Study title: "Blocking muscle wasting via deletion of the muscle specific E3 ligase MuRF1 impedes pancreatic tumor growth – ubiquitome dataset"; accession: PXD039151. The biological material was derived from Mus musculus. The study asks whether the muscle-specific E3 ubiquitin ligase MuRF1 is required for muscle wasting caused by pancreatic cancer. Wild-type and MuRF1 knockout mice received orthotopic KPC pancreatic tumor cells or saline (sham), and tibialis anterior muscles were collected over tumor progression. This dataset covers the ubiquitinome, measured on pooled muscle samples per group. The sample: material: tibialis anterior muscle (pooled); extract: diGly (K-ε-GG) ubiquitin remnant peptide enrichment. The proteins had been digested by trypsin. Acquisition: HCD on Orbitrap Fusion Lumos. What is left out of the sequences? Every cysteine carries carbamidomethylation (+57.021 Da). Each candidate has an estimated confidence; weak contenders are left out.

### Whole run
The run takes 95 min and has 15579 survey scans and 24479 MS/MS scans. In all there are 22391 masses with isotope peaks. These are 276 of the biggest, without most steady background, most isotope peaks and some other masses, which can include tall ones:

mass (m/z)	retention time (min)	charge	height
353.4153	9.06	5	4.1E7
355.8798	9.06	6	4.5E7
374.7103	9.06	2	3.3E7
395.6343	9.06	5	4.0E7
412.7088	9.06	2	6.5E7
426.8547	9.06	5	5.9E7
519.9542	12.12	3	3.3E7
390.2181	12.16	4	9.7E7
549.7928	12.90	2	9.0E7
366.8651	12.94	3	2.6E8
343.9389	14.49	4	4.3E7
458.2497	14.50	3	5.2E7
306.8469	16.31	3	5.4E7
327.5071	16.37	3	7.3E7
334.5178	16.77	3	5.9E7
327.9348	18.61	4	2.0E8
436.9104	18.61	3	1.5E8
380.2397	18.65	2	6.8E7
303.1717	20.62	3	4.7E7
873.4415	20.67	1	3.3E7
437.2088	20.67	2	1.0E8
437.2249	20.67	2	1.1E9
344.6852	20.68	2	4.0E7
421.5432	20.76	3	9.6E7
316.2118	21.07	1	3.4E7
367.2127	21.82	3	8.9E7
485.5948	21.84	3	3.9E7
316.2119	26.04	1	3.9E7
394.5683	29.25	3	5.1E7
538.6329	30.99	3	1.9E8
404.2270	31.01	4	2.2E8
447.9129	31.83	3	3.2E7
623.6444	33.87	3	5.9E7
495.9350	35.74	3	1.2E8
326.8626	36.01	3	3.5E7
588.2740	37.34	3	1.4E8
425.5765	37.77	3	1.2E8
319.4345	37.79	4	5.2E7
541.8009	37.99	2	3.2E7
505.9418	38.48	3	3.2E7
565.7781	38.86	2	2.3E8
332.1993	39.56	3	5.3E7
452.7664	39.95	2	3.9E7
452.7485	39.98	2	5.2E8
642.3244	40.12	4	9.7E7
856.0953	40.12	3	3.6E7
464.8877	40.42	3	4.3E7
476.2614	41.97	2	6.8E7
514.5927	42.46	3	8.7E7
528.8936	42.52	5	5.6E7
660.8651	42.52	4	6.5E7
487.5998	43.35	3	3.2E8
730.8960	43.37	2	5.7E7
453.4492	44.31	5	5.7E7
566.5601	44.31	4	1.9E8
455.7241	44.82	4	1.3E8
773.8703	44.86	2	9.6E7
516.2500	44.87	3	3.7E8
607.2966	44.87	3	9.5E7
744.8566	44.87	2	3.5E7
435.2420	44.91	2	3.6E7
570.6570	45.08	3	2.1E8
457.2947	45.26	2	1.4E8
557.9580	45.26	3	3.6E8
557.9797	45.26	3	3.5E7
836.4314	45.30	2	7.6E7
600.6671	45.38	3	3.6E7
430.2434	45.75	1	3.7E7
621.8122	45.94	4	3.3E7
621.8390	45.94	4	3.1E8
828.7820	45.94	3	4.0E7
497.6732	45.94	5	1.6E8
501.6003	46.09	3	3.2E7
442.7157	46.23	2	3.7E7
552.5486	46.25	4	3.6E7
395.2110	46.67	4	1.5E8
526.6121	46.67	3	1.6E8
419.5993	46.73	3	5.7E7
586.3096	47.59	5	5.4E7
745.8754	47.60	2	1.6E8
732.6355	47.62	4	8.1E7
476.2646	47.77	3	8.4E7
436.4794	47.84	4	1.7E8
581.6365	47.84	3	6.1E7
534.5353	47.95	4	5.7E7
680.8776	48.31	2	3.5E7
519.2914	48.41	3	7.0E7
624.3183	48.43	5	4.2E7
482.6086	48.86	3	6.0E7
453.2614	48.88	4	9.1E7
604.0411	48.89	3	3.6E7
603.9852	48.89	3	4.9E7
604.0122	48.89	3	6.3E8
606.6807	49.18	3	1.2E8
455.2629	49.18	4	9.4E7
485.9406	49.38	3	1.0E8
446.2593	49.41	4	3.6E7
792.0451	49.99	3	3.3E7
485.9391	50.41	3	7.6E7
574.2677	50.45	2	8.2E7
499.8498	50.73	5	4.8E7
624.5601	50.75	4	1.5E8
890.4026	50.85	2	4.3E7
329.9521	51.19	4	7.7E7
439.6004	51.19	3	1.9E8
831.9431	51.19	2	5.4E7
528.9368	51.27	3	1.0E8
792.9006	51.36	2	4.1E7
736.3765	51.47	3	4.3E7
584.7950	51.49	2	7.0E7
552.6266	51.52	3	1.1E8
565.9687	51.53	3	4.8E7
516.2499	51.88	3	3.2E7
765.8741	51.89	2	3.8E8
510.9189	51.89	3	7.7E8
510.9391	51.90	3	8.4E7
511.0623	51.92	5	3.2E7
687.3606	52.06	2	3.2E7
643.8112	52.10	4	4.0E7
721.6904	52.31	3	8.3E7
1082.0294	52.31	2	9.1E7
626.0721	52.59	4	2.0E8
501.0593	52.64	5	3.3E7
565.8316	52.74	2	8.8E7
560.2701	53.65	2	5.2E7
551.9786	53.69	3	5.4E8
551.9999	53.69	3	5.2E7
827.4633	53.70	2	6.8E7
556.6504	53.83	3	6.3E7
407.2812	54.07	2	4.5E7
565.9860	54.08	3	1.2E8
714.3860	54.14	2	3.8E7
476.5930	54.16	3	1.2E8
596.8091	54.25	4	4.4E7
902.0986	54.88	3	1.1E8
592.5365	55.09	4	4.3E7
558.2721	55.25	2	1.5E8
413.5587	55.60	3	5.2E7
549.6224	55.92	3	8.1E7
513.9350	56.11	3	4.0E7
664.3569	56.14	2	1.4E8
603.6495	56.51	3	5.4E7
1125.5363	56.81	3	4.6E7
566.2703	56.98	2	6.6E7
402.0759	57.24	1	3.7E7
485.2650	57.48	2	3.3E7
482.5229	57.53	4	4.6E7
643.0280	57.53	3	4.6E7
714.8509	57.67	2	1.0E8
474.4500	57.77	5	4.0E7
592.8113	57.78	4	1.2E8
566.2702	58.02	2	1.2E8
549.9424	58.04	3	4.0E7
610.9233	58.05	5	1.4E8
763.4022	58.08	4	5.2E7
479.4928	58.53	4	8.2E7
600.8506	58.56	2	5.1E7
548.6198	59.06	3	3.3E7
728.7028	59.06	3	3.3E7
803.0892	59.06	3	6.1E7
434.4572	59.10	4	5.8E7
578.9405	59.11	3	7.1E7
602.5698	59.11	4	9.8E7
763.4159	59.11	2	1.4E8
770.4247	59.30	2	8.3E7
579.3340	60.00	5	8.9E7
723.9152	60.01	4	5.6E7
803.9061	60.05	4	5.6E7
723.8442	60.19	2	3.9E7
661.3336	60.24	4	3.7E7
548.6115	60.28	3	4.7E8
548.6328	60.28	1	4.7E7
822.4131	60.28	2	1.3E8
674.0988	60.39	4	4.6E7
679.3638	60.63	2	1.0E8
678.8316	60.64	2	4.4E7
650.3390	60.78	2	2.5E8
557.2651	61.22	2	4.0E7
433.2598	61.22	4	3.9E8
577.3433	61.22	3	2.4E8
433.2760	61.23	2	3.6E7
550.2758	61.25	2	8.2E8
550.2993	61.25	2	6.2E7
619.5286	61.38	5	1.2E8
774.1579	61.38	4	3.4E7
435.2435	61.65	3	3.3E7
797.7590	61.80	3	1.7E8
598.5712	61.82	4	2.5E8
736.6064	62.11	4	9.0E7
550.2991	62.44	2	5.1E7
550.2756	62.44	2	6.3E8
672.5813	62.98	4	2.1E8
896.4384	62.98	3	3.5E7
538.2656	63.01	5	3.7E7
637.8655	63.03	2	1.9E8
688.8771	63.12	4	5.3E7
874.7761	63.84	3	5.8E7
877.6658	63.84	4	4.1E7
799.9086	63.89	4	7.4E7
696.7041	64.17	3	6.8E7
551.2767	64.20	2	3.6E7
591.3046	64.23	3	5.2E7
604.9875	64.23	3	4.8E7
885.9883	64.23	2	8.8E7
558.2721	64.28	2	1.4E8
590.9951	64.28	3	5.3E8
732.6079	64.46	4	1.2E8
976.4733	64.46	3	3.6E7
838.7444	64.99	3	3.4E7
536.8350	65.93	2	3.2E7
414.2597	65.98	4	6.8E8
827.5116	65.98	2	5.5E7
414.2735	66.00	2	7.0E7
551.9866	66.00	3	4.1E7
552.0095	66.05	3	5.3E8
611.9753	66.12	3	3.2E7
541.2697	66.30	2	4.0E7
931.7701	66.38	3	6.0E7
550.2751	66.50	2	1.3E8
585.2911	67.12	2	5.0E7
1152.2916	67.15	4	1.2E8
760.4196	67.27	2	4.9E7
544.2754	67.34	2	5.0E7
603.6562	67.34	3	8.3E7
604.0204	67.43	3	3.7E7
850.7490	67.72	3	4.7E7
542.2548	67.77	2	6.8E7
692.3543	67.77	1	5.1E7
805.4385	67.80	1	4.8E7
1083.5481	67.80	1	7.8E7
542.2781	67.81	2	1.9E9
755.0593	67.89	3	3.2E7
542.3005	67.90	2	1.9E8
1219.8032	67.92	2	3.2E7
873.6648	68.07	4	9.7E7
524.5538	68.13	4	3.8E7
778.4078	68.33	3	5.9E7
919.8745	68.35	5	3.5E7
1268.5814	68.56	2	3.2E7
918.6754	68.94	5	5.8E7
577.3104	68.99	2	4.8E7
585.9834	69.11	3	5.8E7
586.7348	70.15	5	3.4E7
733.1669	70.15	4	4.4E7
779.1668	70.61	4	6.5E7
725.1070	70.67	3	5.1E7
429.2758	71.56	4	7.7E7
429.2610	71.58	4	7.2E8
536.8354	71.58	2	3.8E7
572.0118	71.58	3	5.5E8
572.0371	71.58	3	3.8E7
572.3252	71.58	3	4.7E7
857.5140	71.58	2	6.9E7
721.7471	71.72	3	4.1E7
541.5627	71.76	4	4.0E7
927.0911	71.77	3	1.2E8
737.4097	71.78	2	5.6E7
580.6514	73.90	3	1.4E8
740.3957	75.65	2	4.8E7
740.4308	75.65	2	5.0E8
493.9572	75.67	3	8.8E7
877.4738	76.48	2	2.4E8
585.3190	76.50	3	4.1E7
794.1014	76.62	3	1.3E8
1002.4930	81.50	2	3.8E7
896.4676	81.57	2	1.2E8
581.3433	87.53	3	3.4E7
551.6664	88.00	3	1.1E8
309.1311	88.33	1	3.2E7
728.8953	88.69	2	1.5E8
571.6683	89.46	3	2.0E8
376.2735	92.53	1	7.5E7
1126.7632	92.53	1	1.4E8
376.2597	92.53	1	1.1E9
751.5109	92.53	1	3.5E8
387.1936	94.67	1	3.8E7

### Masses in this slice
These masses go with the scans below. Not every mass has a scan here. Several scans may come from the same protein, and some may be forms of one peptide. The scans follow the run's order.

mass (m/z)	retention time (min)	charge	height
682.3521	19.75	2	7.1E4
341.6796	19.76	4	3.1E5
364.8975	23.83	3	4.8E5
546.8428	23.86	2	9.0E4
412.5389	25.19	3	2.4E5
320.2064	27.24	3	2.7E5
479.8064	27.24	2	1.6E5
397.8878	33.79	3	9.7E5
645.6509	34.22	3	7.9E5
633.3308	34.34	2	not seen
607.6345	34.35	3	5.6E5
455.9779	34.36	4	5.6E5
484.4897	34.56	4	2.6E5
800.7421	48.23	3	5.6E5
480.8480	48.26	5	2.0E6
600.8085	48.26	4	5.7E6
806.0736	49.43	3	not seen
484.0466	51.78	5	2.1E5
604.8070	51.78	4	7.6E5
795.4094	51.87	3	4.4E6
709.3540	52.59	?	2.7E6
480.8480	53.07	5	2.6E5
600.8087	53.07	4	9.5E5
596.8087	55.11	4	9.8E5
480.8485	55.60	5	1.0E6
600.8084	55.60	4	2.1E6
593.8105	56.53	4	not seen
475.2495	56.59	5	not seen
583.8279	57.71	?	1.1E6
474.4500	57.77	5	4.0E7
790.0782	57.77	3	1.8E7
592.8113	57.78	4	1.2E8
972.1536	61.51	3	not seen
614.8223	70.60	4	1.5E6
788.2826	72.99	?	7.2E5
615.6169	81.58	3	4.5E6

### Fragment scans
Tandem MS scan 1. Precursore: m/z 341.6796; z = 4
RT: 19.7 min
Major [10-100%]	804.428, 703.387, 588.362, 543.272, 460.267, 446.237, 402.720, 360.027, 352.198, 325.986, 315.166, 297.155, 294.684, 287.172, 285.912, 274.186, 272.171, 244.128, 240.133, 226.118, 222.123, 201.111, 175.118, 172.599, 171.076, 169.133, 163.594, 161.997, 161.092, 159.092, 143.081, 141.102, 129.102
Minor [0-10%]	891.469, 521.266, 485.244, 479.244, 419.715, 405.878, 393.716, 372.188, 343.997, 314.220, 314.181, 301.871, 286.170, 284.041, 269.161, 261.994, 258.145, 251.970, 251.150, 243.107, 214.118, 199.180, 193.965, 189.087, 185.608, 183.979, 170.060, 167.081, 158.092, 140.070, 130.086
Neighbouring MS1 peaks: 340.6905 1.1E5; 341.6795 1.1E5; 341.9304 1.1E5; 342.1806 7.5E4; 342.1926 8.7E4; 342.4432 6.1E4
Fragment assignments: 175.118: y1; 274.186: y2; 460.267: y3; 588.362: y4; 294.684: y4++; 703.387: y5; 352.198: y5++; 804.428: y6; 402.720: y6++; 891.469: y7; 446.237: y7++; 372.188: b2; 158.092: y1-NH3; 222.123: y3-NH3++; 286.170: y4-NH3++; 393.716: y6-H2O++; 159.092: imm(W)
Top hit: K(gg)ETSTDKWVR
Certainty: secure

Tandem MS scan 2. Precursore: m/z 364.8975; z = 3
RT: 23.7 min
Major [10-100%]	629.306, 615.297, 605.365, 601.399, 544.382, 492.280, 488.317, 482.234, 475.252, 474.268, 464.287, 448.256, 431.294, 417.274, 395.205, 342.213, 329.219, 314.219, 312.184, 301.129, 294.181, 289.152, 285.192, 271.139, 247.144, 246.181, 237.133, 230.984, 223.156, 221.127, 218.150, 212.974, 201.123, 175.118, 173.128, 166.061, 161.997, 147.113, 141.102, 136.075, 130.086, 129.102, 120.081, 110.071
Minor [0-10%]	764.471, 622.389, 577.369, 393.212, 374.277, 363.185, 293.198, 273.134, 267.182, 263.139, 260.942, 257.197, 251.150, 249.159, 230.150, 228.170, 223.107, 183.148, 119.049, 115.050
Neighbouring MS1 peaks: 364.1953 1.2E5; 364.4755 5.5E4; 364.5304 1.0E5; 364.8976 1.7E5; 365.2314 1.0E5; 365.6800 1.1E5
Fragment assignments: 147.113: y1; 246.181: y2; 488.317: y3; 601.399: y4; 764.471: y5; 230.150: b2; 329.219: b3; 492.280: b4; 605.365: b5; 129.102: y1-H2O; 130.086: y1-NH3; 228.170: y2-H2O; 474.268: b4-H2O; 475.252: b4-NH3; 294.181: b5-H2O++; 464.287: a4; 577.369: a5; 136.075: imm(Y)
Top hit: KTVYIK(gg)VK
Certainty: secure

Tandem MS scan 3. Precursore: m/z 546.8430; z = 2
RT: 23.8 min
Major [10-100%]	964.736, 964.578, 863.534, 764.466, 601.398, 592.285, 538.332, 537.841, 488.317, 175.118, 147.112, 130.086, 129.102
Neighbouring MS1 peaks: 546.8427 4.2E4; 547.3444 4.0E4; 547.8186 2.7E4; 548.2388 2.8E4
The same neutral mass as scan 2, at another charge and at about the same time. Recurring here: scan 2's y1, y3, y4 and y5.
Fragment assignments: 147.112: y1; 488.317: y3; 601.398: y4; 764.466: y5; 863.534: y6; 964.578: y7; 129.102: y1-H2O; 130.086: y1-NH3; 537.841: precursor-H2O++; 538.332: precursor-NH3++
Top hit: KTVYIK(gg)VK
Certainty: secure

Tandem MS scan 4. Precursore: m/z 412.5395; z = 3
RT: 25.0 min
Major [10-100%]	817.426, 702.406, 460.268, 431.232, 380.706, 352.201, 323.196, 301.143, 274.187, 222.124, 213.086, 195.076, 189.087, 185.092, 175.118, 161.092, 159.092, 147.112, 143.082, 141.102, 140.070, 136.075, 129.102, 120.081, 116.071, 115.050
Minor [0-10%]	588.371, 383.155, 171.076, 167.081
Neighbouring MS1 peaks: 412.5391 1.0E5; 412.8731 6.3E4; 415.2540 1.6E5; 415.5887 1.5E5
Against scan 1, the neutral mass is about 128.09 Da lighter. Shared peaks include that scan's y1, y2 and y3.
Fragment assignments: 175.118: y1; 274.187: y2; 460.268: y3; 702.406: y4; 817.426: y5; 222.124: y3-NH3++; 213.086: b2-H2O; 161.092: int. TS-CO; 171.076: int. TS-H2O; 189.087: int. TS; 159.092: imm(W)
Top hit: ETSTDK(gg)WVR
Certainty: secure

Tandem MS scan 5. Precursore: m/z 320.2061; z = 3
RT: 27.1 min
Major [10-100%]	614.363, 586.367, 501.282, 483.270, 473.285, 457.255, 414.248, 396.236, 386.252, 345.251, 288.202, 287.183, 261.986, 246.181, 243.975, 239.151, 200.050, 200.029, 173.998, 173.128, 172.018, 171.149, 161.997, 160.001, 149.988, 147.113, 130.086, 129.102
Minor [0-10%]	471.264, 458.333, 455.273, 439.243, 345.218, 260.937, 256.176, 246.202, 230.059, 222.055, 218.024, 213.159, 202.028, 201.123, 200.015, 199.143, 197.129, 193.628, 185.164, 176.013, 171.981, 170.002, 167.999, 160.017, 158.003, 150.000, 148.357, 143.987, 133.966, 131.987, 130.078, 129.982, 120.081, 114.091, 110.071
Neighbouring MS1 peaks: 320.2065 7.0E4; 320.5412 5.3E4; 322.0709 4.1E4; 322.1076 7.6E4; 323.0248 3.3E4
Fragment assignments: 147.113: y1; 246.181: y2; 345.251: y3; 173.128: y3++; 458.333: y4; 287.183: y8+++; 256.176: b2; 414.248: b4; 501.282: b5; 614.363: b6; 129.102: y1-H2O; 130.086: y1-NH3; 239.151: b2-NH3; 120.081: b2-NH3++; 396.236: b4-H2O; 483.270: b5-H2O; 386.252: a4; 473.285: a5; 586.367: a6
Top hit: VRGTSLVVK
Certainty: secure

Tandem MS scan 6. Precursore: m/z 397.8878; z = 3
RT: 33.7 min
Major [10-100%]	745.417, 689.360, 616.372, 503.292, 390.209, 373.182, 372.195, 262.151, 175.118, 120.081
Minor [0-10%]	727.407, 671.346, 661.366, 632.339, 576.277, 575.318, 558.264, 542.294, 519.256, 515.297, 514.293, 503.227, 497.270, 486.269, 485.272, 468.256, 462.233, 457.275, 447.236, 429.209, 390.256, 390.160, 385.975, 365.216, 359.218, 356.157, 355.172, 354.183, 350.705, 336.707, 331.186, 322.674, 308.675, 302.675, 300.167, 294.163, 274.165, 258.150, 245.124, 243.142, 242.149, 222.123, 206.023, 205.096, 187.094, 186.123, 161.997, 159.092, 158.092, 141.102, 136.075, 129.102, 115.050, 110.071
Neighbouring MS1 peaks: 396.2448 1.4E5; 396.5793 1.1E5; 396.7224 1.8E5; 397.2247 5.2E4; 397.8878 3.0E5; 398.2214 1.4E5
Fragment assignments: 175.118: y1; 262.151: y2; 390.209: y3; 503.292: y4; 616.372: y5; 745.417: y6; 205.096: b2; 447.236: b3; 576.277: b4; 689.360: b5; 158.092: y1-NH3; 245.124: y2-NH3; 372.195: y3-H2O; 373.182: y3-NH3; 187.094: y3-NH3++; 486.269: y4-NH3; 243.142: y4-H2O++; 727.407: y6-H2O; 485.272: y7-H2O++; 558.264: b4-H2O; 671.346: b5-H2O; 661.366: a5; 242.149: int. IQ; 300.167: int. GK(gg); 429.209: int. GK(gg)E; 542.294: int. GK(gg)EL; 120.081: imm(F)
Top hit: FGK(gg)ELIQSR
Certainty: secure

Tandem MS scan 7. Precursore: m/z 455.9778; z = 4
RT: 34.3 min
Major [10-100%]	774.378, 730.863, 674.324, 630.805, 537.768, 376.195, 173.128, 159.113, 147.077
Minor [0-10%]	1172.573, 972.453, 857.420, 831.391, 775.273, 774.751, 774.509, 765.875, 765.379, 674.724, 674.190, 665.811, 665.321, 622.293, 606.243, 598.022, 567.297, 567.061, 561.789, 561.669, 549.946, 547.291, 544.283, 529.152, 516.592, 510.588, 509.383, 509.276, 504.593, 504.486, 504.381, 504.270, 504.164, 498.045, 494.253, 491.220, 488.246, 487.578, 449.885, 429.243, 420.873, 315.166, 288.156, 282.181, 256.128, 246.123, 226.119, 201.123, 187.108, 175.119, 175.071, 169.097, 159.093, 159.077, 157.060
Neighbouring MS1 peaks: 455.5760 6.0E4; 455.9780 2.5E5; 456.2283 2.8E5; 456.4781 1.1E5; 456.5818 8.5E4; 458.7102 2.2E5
Fragment assignments: 175.119: y1; 376.195: y4; 491.220: y5; 606.243: y6; 831.391: y8; 494.253: y9++; 537.768: y10++; 630.805: y11++; 420.873: y11+++; 674.324: y12++; 449.885: y12+++; 730.863: y13++; 487.578: y13+++; 774.378: y14++; 516.592: y14+++; 175.071: b2; 544.283: b10++; 622.293: y11-NH3++; 665.321: y12-H2O++; 665.811: y12-NH3++; 765.379: y14-H2O++; 765.875: y14-NH3++; 157.060: b2-H2O; 256.128: b3-H2O; 147.077: a2; 159.113: int. SV-CO; 169.097: int. SV-H2O; 173.128: int. SL-CO; 187.108: int. SV; 201.123: int. SL; 288.156: int. SLS; 159.093: imm(W)
Top hit: SSVSLSWSRPKDDGGSR
Certainty: secure

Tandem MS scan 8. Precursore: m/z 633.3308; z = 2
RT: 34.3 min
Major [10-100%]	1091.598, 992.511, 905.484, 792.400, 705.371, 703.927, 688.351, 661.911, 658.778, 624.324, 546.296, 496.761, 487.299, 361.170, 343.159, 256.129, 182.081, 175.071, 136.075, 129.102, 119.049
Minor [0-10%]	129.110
Fragment assignments: 487.299: y4; 705.371: y5; 792.400: y6; 905.484: y7; 992.511: y8; 496.761: y8++; 546.296: y9++; 175.071: b2; 361.170: b4; 129.102: y1-H2O; 256.129: b3-H2O; 343.159: b4-H2O; 624.324: precursor-H2O++
Top hit: SSVSLSW(diox)SRPK
Certainty: probable

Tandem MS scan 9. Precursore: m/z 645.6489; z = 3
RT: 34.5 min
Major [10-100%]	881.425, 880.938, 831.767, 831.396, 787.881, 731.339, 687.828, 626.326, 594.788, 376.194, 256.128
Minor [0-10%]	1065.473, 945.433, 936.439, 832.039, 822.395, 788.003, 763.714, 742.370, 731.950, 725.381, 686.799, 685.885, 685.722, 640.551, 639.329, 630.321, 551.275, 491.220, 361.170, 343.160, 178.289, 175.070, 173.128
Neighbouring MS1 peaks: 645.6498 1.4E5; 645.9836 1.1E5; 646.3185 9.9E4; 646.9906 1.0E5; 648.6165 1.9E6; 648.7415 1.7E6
Compared with scan 7, the neutral mass is about 114.04 Da heavier. Recurring here: that scan's b2, y4 and y5. Shifted by that mass, divided by the ion's charge: that scan's y8 to 945.433, y9++ to 551.275, y10++ to 594.788, y11++ to 687.828, y12++ to 731.339.
Fragment assignments: 376.194: y4; 491.220: y5; 945.433: y8; 551.275: y9++; 594.788: y10++; 687.828: y11++; 731.339: y12++; 787.881: y13++; 831.396: y14++; 880.938: y15++; 175.070: b2; 361.170: b4; 822.395: y14-H2O++; 256.128: b3-H2O; 343.160: b4-H2O
Top hit: SSVSLSWSRPK(gg)DDGGSR
Certainty: secure

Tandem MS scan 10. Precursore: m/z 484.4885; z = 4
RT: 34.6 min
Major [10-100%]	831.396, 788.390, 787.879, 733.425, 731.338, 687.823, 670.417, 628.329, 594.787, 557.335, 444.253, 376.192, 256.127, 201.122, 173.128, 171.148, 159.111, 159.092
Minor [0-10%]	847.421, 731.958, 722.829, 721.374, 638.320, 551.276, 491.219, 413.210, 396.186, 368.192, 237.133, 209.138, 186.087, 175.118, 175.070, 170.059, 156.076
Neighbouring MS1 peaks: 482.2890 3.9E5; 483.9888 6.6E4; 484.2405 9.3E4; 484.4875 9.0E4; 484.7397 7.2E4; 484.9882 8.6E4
The same neutral mass as scan 9, at another charge and at about the same time. Recurring here: scan 9's y4, y5, y9++, y10++, y11++, y12++, y13++ and y14++.
Fragment assignments: 175.118: y1; 376.192: y4; 491.219: y5; 551.276: y9++; 594.787: y10++; 687.823: y11++; 731.338: y12++; 787.879: y13++; 831.396: y14++; 175.070: b2; 722.829: y12-NH3++; 256.127: b3-H2O; 173.128: int. SL-CO; 201.122: int. SL; 159.092: imm(W)
Top hit: SSVSLSWSRPK(gg)DDGGSR
Certainty: secure

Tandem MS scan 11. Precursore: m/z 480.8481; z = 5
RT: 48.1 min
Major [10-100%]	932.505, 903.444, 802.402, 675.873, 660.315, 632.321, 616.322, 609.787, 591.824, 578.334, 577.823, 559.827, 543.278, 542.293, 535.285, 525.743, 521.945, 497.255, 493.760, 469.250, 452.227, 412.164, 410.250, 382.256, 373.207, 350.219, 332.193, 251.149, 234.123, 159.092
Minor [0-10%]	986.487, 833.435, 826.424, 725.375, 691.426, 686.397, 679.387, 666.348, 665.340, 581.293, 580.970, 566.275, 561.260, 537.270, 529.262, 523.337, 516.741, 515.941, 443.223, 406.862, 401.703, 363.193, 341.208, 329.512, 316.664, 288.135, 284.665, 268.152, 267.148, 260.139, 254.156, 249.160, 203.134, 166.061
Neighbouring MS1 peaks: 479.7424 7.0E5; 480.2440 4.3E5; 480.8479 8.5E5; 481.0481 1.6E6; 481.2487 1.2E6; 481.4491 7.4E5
Fragment assignments: 332.193: y3; 469.250: y4; 616.322: y5; 802.402: y6; 401.703: y6++; 903.444: y7; 452.227: y7++; 525.743: y8++; 561.260: y9++; 609.787: y10++; 406.862: y10+++; 543.278: y14+++; 580.970: y15+++; 251.149: b2; 350.219: b3; 497.255: b4; 660.315: b5; 493.760: b8++; 329.512: b8+++; 542.293: b9++; 591.824: b10++; 675.873: b12++; 443.223: y7-H2O++; 986.487: y8-CH4SO; 516.741: y8-H2O++; 529.262: y9-CH4SO++; 632.321: a5; 260.139: int. TW-CO; 288.135: int. TW; 410.250: int. GRPV; 159.092: imm(W)
Top hit: LHVM(ox)YIGRPVPAM(ox)TWFHGQK
Certainty: secure

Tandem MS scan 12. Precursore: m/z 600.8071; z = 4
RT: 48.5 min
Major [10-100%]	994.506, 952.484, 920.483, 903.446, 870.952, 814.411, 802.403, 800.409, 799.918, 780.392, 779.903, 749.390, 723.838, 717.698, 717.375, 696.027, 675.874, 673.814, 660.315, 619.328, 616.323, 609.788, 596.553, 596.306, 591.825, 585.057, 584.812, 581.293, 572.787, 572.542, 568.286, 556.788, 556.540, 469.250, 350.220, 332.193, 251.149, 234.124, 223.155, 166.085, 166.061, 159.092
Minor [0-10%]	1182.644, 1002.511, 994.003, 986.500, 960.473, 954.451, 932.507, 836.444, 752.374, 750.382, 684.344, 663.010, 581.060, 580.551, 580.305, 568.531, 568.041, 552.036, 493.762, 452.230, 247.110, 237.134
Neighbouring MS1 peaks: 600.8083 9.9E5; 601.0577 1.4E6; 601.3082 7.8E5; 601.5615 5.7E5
The same neutral mass as scan 11, in a different charge state and at about the same time. Recurring here: scan 11's b12++, y3, y4, y5, y6, y7, y7++ and y10++.
Fragment assignments: 332.193: y3; 469.250: y4; 616.323: y5; 802.403: y6; 903.446: y7; 452.230: y7++; 609.788: y10++; 814.411: y14++; 870.952: y15++; 952.484: y16++; 684.344: y17+++; 251.149: b2; 350.220: b3; 660.315: b5; 493.762: b8++; 1182.644: b10; 591.825: b10++; 675.874: b12++; 749.390: b13++; 799.918: b14++; 920.483: y16-CH4SO++; 223.155: a2; 584.812: precursor-CH4SO++++; 596.306: precursor-H2O++++; 596.553: precursor-NH3++++; 237.134: int. HV; 247.110: int. VM(ox); 159.092: imm(W); 585.057: precursor-CH4SO++++ isotope
Top hit: LHVM(ox)YIGRPVPAM(ox)TWFHGQK
Certainty: secure

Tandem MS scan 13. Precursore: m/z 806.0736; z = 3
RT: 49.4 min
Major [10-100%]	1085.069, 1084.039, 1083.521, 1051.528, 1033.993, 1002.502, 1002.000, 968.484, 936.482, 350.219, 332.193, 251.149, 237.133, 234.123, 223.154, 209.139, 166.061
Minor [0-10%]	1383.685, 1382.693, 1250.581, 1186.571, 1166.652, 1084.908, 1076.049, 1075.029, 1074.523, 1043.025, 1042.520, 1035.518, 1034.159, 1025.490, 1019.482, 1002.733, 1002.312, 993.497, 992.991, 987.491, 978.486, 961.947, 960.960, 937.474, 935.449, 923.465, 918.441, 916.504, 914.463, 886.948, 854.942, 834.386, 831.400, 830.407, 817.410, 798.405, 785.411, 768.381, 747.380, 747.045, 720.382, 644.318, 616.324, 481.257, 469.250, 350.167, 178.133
Compared with scan 11, this peptide measures about 15.99 Da heavier. The peaks in common include that scan's b2, b3, y3, y4 and y5.
Fragment assignments: 332.193: y3; 469.250: y4; 616.324: y5; 834.386: y6; 935.449: y7; 1250.581: y10; 830.407: y14++; 886.948: y15++; 968.484: y16++; 1033.993: y17++; 1083.521: y18++; 768.381: y19+++; 251.149: b2; 350.219: b3; 481.257: b4; 644.318: b5; 1166.652: b10; 1043.025: b17++; 1186.571: y10-CH4SO; 1382.693: y12-CH4SO; 798.405: y14-CH4SO++; 936.482: y16-CH4SO++; 1002.000: y17-CH4SO++; 1025.490: y17-NH3++; 1074.523: y18-H2O++; 1075.029: y18-NH3++; 223.154: a2; 209.139: int. HV-CO; 237.133: int. HV; 1002.502: y17-CH4SO++ isotope; 1383.685: y12-CH4SO isotope
Top hit: LHVMYIGRPVPAM(ox)TW(diox)FHGQK
Certainty: favoured
Competing matches: LHVMYIGRPVP(ox)AMTW(diox)FHGQK [outside chance]
These differ only in where the modification sits.

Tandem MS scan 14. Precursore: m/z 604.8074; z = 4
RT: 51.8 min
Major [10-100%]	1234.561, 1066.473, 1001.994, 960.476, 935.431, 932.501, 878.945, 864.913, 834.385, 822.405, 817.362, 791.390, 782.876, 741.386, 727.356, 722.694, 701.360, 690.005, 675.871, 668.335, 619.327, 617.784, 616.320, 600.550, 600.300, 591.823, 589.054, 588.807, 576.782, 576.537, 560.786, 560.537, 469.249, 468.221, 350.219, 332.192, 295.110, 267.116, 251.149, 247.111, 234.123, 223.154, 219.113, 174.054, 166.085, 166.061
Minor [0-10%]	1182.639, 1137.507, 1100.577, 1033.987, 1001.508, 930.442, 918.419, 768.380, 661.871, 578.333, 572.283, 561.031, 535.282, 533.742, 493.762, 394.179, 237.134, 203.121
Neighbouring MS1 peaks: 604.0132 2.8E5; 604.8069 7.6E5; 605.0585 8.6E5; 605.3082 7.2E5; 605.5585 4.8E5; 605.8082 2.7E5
Relative to scan 11, the neutral mass is about 16.00 Da heavier. Recurring here: scan 11's b2, b3, b8++, b10++, b12++, y3, y4 and y5. Moved by the same mass, divided by the ion's charge: scan 11's y8++ to 533.742, y10++ to 617.784.
Fragment assignments: 332.192: y3; 469.249: y4; 616.320: y5; 834.385: y6; 935.431: y7; 468.221: y7++; 1066.473: y8; 533.742: y8++; 1137.507: y9; 1234.561: y10; 617.784: y10++; 822.405: y14++; 878.945: y15++; 960.476: y16++; 1033.987: y17++; 722.694: y18+++; 768.380: y19+++; 251.149: b2; 350.219: b3; 493.762: b8++; 1182.639: b10; 591.823: b10++; 675.871: b12++; 741.386: b13++; 817.362: y6-NH3; 1001.994: y17-CH4SO++; 223.154: a2; 588.807: precursor-CH4SO++++; 600.300: precursor-H2O++++; 600.550: precursor-NH3++++; 237.134: int. HV; 247.111: int. VM(ox); 589.054: precursor-CH4SO++++ isotope
Top hit: LHVM(ox)YIGRPVPAMTW(diox)FHGQK
Certainty: probable

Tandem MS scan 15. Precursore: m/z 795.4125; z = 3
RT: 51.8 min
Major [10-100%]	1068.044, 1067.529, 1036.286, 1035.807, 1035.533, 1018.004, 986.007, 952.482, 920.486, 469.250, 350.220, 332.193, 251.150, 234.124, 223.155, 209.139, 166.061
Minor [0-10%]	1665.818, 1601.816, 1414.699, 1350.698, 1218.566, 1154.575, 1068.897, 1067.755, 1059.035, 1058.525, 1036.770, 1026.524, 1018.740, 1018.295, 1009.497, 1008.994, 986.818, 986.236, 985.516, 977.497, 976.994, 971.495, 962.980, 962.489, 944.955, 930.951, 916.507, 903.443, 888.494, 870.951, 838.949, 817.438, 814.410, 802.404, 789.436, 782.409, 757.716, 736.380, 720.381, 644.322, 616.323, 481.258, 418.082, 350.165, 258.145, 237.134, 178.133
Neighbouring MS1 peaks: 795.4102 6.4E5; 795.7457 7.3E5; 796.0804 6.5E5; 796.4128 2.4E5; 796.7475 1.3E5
Relative to scan 12, the neutral mass is about 15.98 Da lighter. The peaks in common include that scan's y3, y4, y5, y6, y7, y14++, y15++ and y16++. Moved by the same mass: scan 12's b5 to 644.322.
Fragment assignments: 332.193: y3; 469.250: y4; 616.323: y5; 802.404: y6; 903.443: y7; 1218.566: y10; 1414.699: y12; 814.410: y14++; 870.951: y15++; 952.482: y16++; 1018.004: y17++; 1067.529: y18++; 757.716: y19+++; 251.150: b2; 350.220: b3; 481.258: b4; 644.322: b5; 258.145: y2-NH3; 1154.575: y10-CH4SO; 1350.698: y12-CH4SO; 782.409: y14-CH4SO++; 838.949: y15-CH4SO++; 920.486: y16-CH4SO++; 986.007: y17-CH4SO++; 1008.994: y17-H2O++; 1009.497: y17-NH3++; 1035.533: y18-CH4SO++; 1058.525: y18-H2O++; 1059.035: y18-NH3++; 223.155: a2; 209.139: int. HV-CO; 237.134: int. HV
Top hit: LHVMYIGRPVPAM(ox)TWFHGQK
Certainty: secure

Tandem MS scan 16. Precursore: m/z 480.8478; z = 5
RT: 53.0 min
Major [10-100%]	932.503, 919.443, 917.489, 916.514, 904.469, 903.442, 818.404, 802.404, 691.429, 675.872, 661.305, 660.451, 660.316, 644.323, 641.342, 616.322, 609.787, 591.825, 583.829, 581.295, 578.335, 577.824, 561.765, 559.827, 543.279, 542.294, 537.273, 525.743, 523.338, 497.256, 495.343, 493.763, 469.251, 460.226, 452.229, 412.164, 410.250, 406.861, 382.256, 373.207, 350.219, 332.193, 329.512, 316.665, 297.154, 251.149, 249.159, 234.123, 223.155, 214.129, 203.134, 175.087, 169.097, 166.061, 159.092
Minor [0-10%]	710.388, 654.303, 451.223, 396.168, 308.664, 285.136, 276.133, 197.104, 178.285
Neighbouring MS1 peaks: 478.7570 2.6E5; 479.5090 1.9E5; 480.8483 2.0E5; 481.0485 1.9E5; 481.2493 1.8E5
The same precursor as scan 11, but 5 min later. Shared peaks include that scan's y5, y6, y7, y7++, y8++, y10++, y10+++ and y14+++.
Fragment assignments: 332.193: y3; 469.251: y4; 616.322: y5; 308.664: y5++; 802.404: y6; 903.442: y7; 452.229: y7++; 525.743: y8++; 609.787: y10++; 406.861: y10+++; 543.279: y14+++; 251.149: b2; 350.219: b3; 497.256: b4; 660.316: b5; 493.763: b8++; 329.512: b8+++; 542.294: b9++; 591.825: b10++; 675.872: b12++; 223.155: a2; 169.097: int. PA; 214.129: int. GR; 285.136: int. FH; 410.250: int. GRPV; 159.092: imm(W)
Top hit: LHVM(ox)YIGRPVPAM(ox)TWFHGQK
Certainty: secure

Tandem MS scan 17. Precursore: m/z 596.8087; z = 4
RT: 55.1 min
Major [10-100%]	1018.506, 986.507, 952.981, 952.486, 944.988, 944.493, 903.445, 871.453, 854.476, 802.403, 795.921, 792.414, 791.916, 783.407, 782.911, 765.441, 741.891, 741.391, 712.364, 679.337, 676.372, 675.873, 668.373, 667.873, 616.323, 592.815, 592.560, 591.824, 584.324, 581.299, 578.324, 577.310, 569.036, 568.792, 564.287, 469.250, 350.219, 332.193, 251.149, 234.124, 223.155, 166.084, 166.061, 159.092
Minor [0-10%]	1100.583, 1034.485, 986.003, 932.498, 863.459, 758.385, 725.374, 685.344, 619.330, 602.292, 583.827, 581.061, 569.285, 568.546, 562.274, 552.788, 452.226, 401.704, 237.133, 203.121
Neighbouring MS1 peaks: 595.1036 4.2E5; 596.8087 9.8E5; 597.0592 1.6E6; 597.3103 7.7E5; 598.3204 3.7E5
The same neutral mass as scan 15, in a different charge state, but 3 min later. A modification may sit on another residue here, which would move the fragments between the two sites. The peaks in common include scan 15's b2, b3, y3, y4, y5, y6 and y7.
Fragment assignments: 332.193: y3; 469.250: y4; 616.323: y5; 802.403: y6; 401.704: y6++; 903.445: y7; 452.226: y7++; 1034.485: y8; 944.493: y16++; 251.149: b2; 350.219: b3; 986.507: b8; 591.824: b10++; 675.873: b12++; 741.391: b13++; 791.916: b14++; 782.911: b14-H2O++; 783.407: b14-NH3++; 1018.506: b17-NH3++; 223.155: a2; 592.560: precursor-NH3++++; 237.133: int. HV; 159.092: imm(W); 592.815: precursor-NH3++++ isotope; 676.372: b12++ isotope; 741.891: b13++ isotope; 792.414: b14++ isotope; 944.988: y16++ isotope
Top hit: LHVM(ox)YIGRPVPAMTWFHGQK
Certainty: secure

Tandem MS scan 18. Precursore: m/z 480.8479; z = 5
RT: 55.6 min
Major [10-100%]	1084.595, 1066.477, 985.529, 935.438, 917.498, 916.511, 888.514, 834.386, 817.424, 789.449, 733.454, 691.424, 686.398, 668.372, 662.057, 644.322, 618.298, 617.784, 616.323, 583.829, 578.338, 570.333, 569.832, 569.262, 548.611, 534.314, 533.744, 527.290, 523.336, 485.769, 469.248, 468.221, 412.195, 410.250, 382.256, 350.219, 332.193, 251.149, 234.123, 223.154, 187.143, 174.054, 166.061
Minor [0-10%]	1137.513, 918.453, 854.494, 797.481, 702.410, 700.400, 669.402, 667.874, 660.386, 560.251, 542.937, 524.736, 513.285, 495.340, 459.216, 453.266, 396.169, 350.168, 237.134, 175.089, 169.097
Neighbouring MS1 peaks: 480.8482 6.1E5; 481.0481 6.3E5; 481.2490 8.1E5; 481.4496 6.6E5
Compared with scan 14, this peptide measures about 16.00 Da lighter. The peaks in common include that scan's y5, y6, y7, y7++, y8, y8++, y9 and y10++. Shifted by that mass, divided by the ion's charge: that scan's b8++ to 485.769, b10++ to 583.829, b12++ to 667.874.
Fragment assignments: 332.193: y3; 469.248: y4; 616.323: y5; 834.386: y6; 935.438: y7; 468.221: y7++; 1066.477: y8; 533.744: y8++; 1137.513: y9; 569.262: y9++; 617.784: y10++; 412.195: y10+++; 548.611: y14+++; 251.149: b2; 350.219: b3; 644.322: b5; 485.769: b8++; 583.829: b10++; 667.874: b12++; 459.216: y7-H2O++; 524.736: y8-H2O++; 560.251: y9-H2O++; 223.154: a2; 169.097: int. PA; 237.134: int. HV; 410.250: int. GRPV; 668.372: b12++ isotope
Top hit: LHVMYIGRPVPAMTW(diox)FHGQK
Certainty: probable

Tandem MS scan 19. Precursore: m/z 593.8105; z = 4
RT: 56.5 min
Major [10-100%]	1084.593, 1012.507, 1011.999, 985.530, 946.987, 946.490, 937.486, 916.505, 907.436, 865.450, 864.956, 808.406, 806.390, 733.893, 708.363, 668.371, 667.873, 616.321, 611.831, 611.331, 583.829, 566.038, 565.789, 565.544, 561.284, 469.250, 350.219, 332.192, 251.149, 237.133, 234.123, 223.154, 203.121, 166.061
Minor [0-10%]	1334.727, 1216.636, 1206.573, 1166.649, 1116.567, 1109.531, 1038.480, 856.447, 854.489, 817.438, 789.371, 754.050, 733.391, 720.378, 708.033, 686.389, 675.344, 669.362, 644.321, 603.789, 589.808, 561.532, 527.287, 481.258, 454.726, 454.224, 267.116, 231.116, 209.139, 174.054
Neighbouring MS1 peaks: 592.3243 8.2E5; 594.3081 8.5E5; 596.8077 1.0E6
Against scan 17, this peptide measures about 11.99 Da lighter. Recurring here: scan 17's b2, b3, y3, y4 and y5.
Fragment assignments: 332.192: y3; 469.250: y4; 616.321: y5; 806.390: y6; 907.436: y7; 454.224: y7++; 1038.480: y8; 1109.531: y9; 1206.573: y10; 603.789: y10++; 808.406: y14++; 864.956: y15++; 946.490: y16++; 1011.999: y17++; 708.033: y18+++; 251.149: b2; 350.219: b3; 481.258: b4; 644.321: b5; 1166.649: b10; 583.829: b10++; 1334.727: b12; 667.873: b12++; 733.391: b13++; 789.371: y6-NH3; 856.447: y15-NH3++; 937.486: y16-H2O++; 1012.507: b17-NH3++; 223.154: a2; 203.121: int. VM-CO; 209.139: int. HV-CO; 231.116: int. VM; 237.133: int. HV; 454.726: y7++ isotope; 668.371: b12++ isotope; 708.363: y18+++ isotope; 733.893: b13++ isotope; 865.450: y15++ isotope; 946.987: y16++ isotope
Top hit: LHVMYIGRPVPAMTW(kyn)FHGQK
Certainty: probable

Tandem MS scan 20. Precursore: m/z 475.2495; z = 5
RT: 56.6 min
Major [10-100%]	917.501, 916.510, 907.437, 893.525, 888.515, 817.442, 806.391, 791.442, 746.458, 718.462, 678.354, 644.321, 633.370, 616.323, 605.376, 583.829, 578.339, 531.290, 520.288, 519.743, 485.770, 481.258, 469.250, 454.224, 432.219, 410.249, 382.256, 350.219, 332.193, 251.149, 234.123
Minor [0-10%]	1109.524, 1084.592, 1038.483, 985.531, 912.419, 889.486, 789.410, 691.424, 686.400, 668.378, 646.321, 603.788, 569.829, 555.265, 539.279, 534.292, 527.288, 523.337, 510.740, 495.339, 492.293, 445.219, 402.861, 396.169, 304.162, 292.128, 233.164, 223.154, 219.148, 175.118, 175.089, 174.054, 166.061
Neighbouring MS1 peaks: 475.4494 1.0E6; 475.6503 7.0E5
The same neutral mass as scan 19, in a different charge state and at about the same time. The peaks in common include scan 19's y4, y5, y6, y7, y7++, y8, y9 and y10++.
Fragment assignments: 332.193: y3; 469.250: y4; 616.323: y5; 806.391: y6; 907.437: y7; 454.224: y7++; 1038.483: y8; 519.743: y8++; 1109.524: y9; 555.265: y9++; 603.788: y10++; 402.861: y10+++; 539.279: y14+++; 251.149: b2; 350.219: b3; 481.258: b4; 644.321: b5; 485.770: b8++; 534.292: b9++; 583.829: b10++; 445.219: y7-H2O++; 510.740: y8-H2O++; 223.154: a2; 410.249: int. GRPV
Top hit: LHVMYIGRPVPAMTW(kyn)FHGQK
Certainty: probable

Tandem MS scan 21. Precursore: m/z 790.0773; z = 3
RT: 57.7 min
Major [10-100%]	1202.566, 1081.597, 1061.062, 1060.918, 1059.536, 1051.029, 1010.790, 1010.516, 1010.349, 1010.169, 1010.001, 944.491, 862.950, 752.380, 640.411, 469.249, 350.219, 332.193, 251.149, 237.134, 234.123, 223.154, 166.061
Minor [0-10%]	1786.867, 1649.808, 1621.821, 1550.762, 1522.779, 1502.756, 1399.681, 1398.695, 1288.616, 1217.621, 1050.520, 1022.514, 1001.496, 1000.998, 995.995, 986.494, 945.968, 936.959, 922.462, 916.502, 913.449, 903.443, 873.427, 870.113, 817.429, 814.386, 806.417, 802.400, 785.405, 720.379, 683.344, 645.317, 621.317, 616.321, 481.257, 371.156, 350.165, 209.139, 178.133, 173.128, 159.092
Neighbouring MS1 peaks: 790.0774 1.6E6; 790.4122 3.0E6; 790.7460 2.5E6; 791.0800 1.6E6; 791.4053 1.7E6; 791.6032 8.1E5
Against scan 20, this peptide measures about 4.00 Da lighter. Recurring here: that scan's b2, b3, b4, y3, y4 and y5. Moved by the same mass: scan 20's y6 to 802.400, y7 to 903.443.
Fragment assignments: 332.193: y3; 469.249: y4; 616.321: y5; 802.400: y6; 903.443: y7; 1202.566: y10; 1398.695: y12; 806.417: y14++; 862.950: y15++; 944.491: y16++; 1010.001: y17++; 1059.536: y18++; 752.380: y19+++; 251.149: b2; 350.219: b3; 481.257: b4; 1000.998: y17-H2O++; 1001.496: y17-NH3++; 1050.520: y18-H2O++; 1051.029: y18-NH3++; 1010.516: b17-NH3++; 223.154: a2; 209.139: int. HV-CO; 237.134: int. HV; 159.092: imm(W)
Top hit: LHVMYIGRPVPAMTWFHGQK
Certainty: secure

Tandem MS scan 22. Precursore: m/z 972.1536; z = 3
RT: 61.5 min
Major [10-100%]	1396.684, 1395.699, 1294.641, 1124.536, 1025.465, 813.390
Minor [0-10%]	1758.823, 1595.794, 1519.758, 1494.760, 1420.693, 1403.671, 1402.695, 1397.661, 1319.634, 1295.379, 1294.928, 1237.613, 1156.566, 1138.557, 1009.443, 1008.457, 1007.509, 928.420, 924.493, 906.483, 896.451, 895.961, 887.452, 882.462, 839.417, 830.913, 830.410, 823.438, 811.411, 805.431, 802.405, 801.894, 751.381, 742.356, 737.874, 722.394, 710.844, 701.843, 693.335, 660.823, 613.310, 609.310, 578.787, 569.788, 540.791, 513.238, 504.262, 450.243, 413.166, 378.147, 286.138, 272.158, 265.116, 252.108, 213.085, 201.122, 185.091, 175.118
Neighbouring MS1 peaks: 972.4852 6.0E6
Fragment assignments: 175.118: y1; 450.243: y3; 613.310: y4; 742.356: y5; 813.390: y6; 928.420: y7; 1025.465: y8; 513.238: y8++; 1124.536: y9; 1237.613: y10; 1294.641: y11; 1395.699: y12; 1494.760: y13; 1595.794: y14; 252.108: b2; 609.310: b5; 722.394: b6; 823.438: b7; 924.493: b8; 1156.566: b10; 578.787: b10++; 1319.634: b11; 1420.693: b12; 710.844: b12++; 1519.758: b13; 839.417: b15++; 895.961: b16++; 1008.457: y8-NH3; 805.431: b7-H2O; 906.483: b8-H2O; 1007.509: b9-H2O; 504.262: b9-H2O++; 1138.557: b10-H2O; 569.788: b10-H2O++; 1402.695: b12-H2O; 1403.671: b12-NH3; 701.843: b12-H2O++; 751.381: b13-H2O++; 801.894: b14-H2O++; 802.405: b14-NH3++; 830.410: b15-H2O++; 830.913: b15-NH3++; 887.452: b16-NH3++; 185.091: int. PD-CO; 201.122: int. TV; 213.085: int. PD; 265.116: int. YT; 272.158: int. TGL; 413.166: int. PDAE
Top hit: HNKTQITTTMYTVTGLVPDAEYQFR
Certainty: secure

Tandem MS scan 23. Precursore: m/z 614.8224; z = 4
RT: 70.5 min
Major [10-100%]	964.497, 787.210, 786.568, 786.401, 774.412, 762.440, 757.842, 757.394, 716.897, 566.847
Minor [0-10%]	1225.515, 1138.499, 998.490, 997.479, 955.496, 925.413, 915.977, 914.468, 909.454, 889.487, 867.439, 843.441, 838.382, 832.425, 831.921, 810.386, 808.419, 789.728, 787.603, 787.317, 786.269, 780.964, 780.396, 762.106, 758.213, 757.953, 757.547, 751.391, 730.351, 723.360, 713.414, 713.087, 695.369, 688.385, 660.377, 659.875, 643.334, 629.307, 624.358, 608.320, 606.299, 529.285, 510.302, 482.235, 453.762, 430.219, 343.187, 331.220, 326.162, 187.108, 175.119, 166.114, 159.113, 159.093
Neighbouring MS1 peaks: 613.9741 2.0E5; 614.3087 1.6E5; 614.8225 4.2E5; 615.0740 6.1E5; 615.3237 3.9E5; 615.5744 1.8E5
Fragment assignments: 175.119: y1; 331.220: y2; 166.114: y2++; 453.762: y7++; 510.302: y8++; 566.847: y9++; 624.358: y10++; 659.875: y11++; 688.385: y12++; 716.897: y13++; 774.412: y14++; 831.921: y15++; 867.439: y16++; 915.977: y17++; 964.497: y18++; 643.334: y18+++; 695.369: y19+++; 757.394: y20+++; 786.401: y21+++; 187.108: b2; 529.285: b4; 909.454: b8; 889.487: y7-NH3; 955.496: y18-H2O++; 608.320: b5-H2O; 159.113: a2; 343.187: int. WR; 430.219: int. SWR; 159.093: imm(W); 660.377: y11++ isotope; 832.425: y15++ isotope
Top hit: VSWRPPADDGGADILGYILERR
Certainty: secure

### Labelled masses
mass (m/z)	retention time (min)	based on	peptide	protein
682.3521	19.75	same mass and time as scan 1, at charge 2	K(gg)ETSTDKWVR	Ttn
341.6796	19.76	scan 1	K(gg)ETSTDKWVR	Ttn
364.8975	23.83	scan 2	KTVYIK(gg)VK	Ttn
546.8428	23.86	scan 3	KTVYIK(gg)VK	Ttn
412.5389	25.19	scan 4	ETSTDK(gg)WVR	Ttn
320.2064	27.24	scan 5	VRGTSLVVK	Ttn
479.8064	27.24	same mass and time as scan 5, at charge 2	VRGTSLVVK	Ttn
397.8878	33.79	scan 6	FGK(gg)ELIQSR	Ttn
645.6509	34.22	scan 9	SSVSLSWSRPK(gg)DDGGSR	Ttn
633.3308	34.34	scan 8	SSVSLSW(diox)SRPK	Ttn
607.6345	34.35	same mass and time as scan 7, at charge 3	SSVSLSWSRPKDDGGSR	Ttn
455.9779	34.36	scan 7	SSVSLSWSRPKDDGGSR	Ttn
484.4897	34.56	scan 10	SSVSLSWSRPK(gg)DDGGSR	Ttn
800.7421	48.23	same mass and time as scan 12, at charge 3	LHVM(ox)YIGRPVPAM(ox)TWFHGQK	Ttn
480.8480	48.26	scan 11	LHVM(ox)YIGRPVPAM(ox)TWFHGQK	Ttn
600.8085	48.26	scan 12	LHVM(ox)YIGRPVPAM(ox)TWFHGQK	Ttn
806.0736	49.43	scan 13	LHVMYIGRPVPAM(ox)TW(diox)FHGQK (site uncertain)	Ttn
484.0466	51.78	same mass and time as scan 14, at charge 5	LHVM(ox)YIGRPVPAMTW(diox)FHGQK	Ttn
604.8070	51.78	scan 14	LHVM(ox)YIGRPVPAMTW(diox)FHGQK	Ttn
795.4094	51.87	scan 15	LHVMYIGRPVPAM(ox)TWFHGQK	Ttn
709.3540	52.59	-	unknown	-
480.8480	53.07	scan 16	LHVM(ox)YIGRPVPAM(ox)TWFHGQK	Ttn
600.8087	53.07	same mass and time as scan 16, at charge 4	LHVM(ox)YIGRPVPAM(ox)TWFHGQK	Ttn
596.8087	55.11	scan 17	LHVM(ox)YIGRPVPAMTWFHGQK	Ttn
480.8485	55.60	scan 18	LHVMYIGRPVPAMTW(diox)FHGQK	Ttn
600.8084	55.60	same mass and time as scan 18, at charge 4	LHVMYIGRPVPAMTW(diox)FHGQK	Ttn
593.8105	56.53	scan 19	LHVMYIGRPVPAMTW(kyn)FHGQK	Ttn
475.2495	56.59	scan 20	LHVMYIGRPVPAMTW(kyn)FHGQK	Ttn
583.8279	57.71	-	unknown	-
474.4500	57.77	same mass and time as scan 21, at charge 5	LHVMYIGRPVPAMTWFHGQK	Ttn
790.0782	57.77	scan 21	LHVMYIGRPVPAMTWFHGQK	Ttn
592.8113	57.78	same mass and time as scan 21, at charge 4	LHVMYIGRPVPAMTWFHGQK	Ttn
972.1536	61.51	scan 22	HNKTQITTTMYTVTGLVPDAEYQFR	Ttn
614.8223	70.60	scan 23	VSWRPPADDGGADILGYILERR	Ttn
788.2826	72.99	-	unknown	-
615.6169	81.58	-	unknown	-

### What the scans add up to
- Scans 1, 2, 3, 4, 5, 6, 7, 8, 9, 10, 11, 12, 13, 14, 15, 16, 17, 18, 19, 20, 21, 22 and 23: 10 peptides of Titin (Ttn, A2ASS6). These scans cover residues 32005-32012, 32036-32057, 32071-32079, 32133-32149, 32158-32192, 32358-32366 and 32437-32456 of its 35213 residues.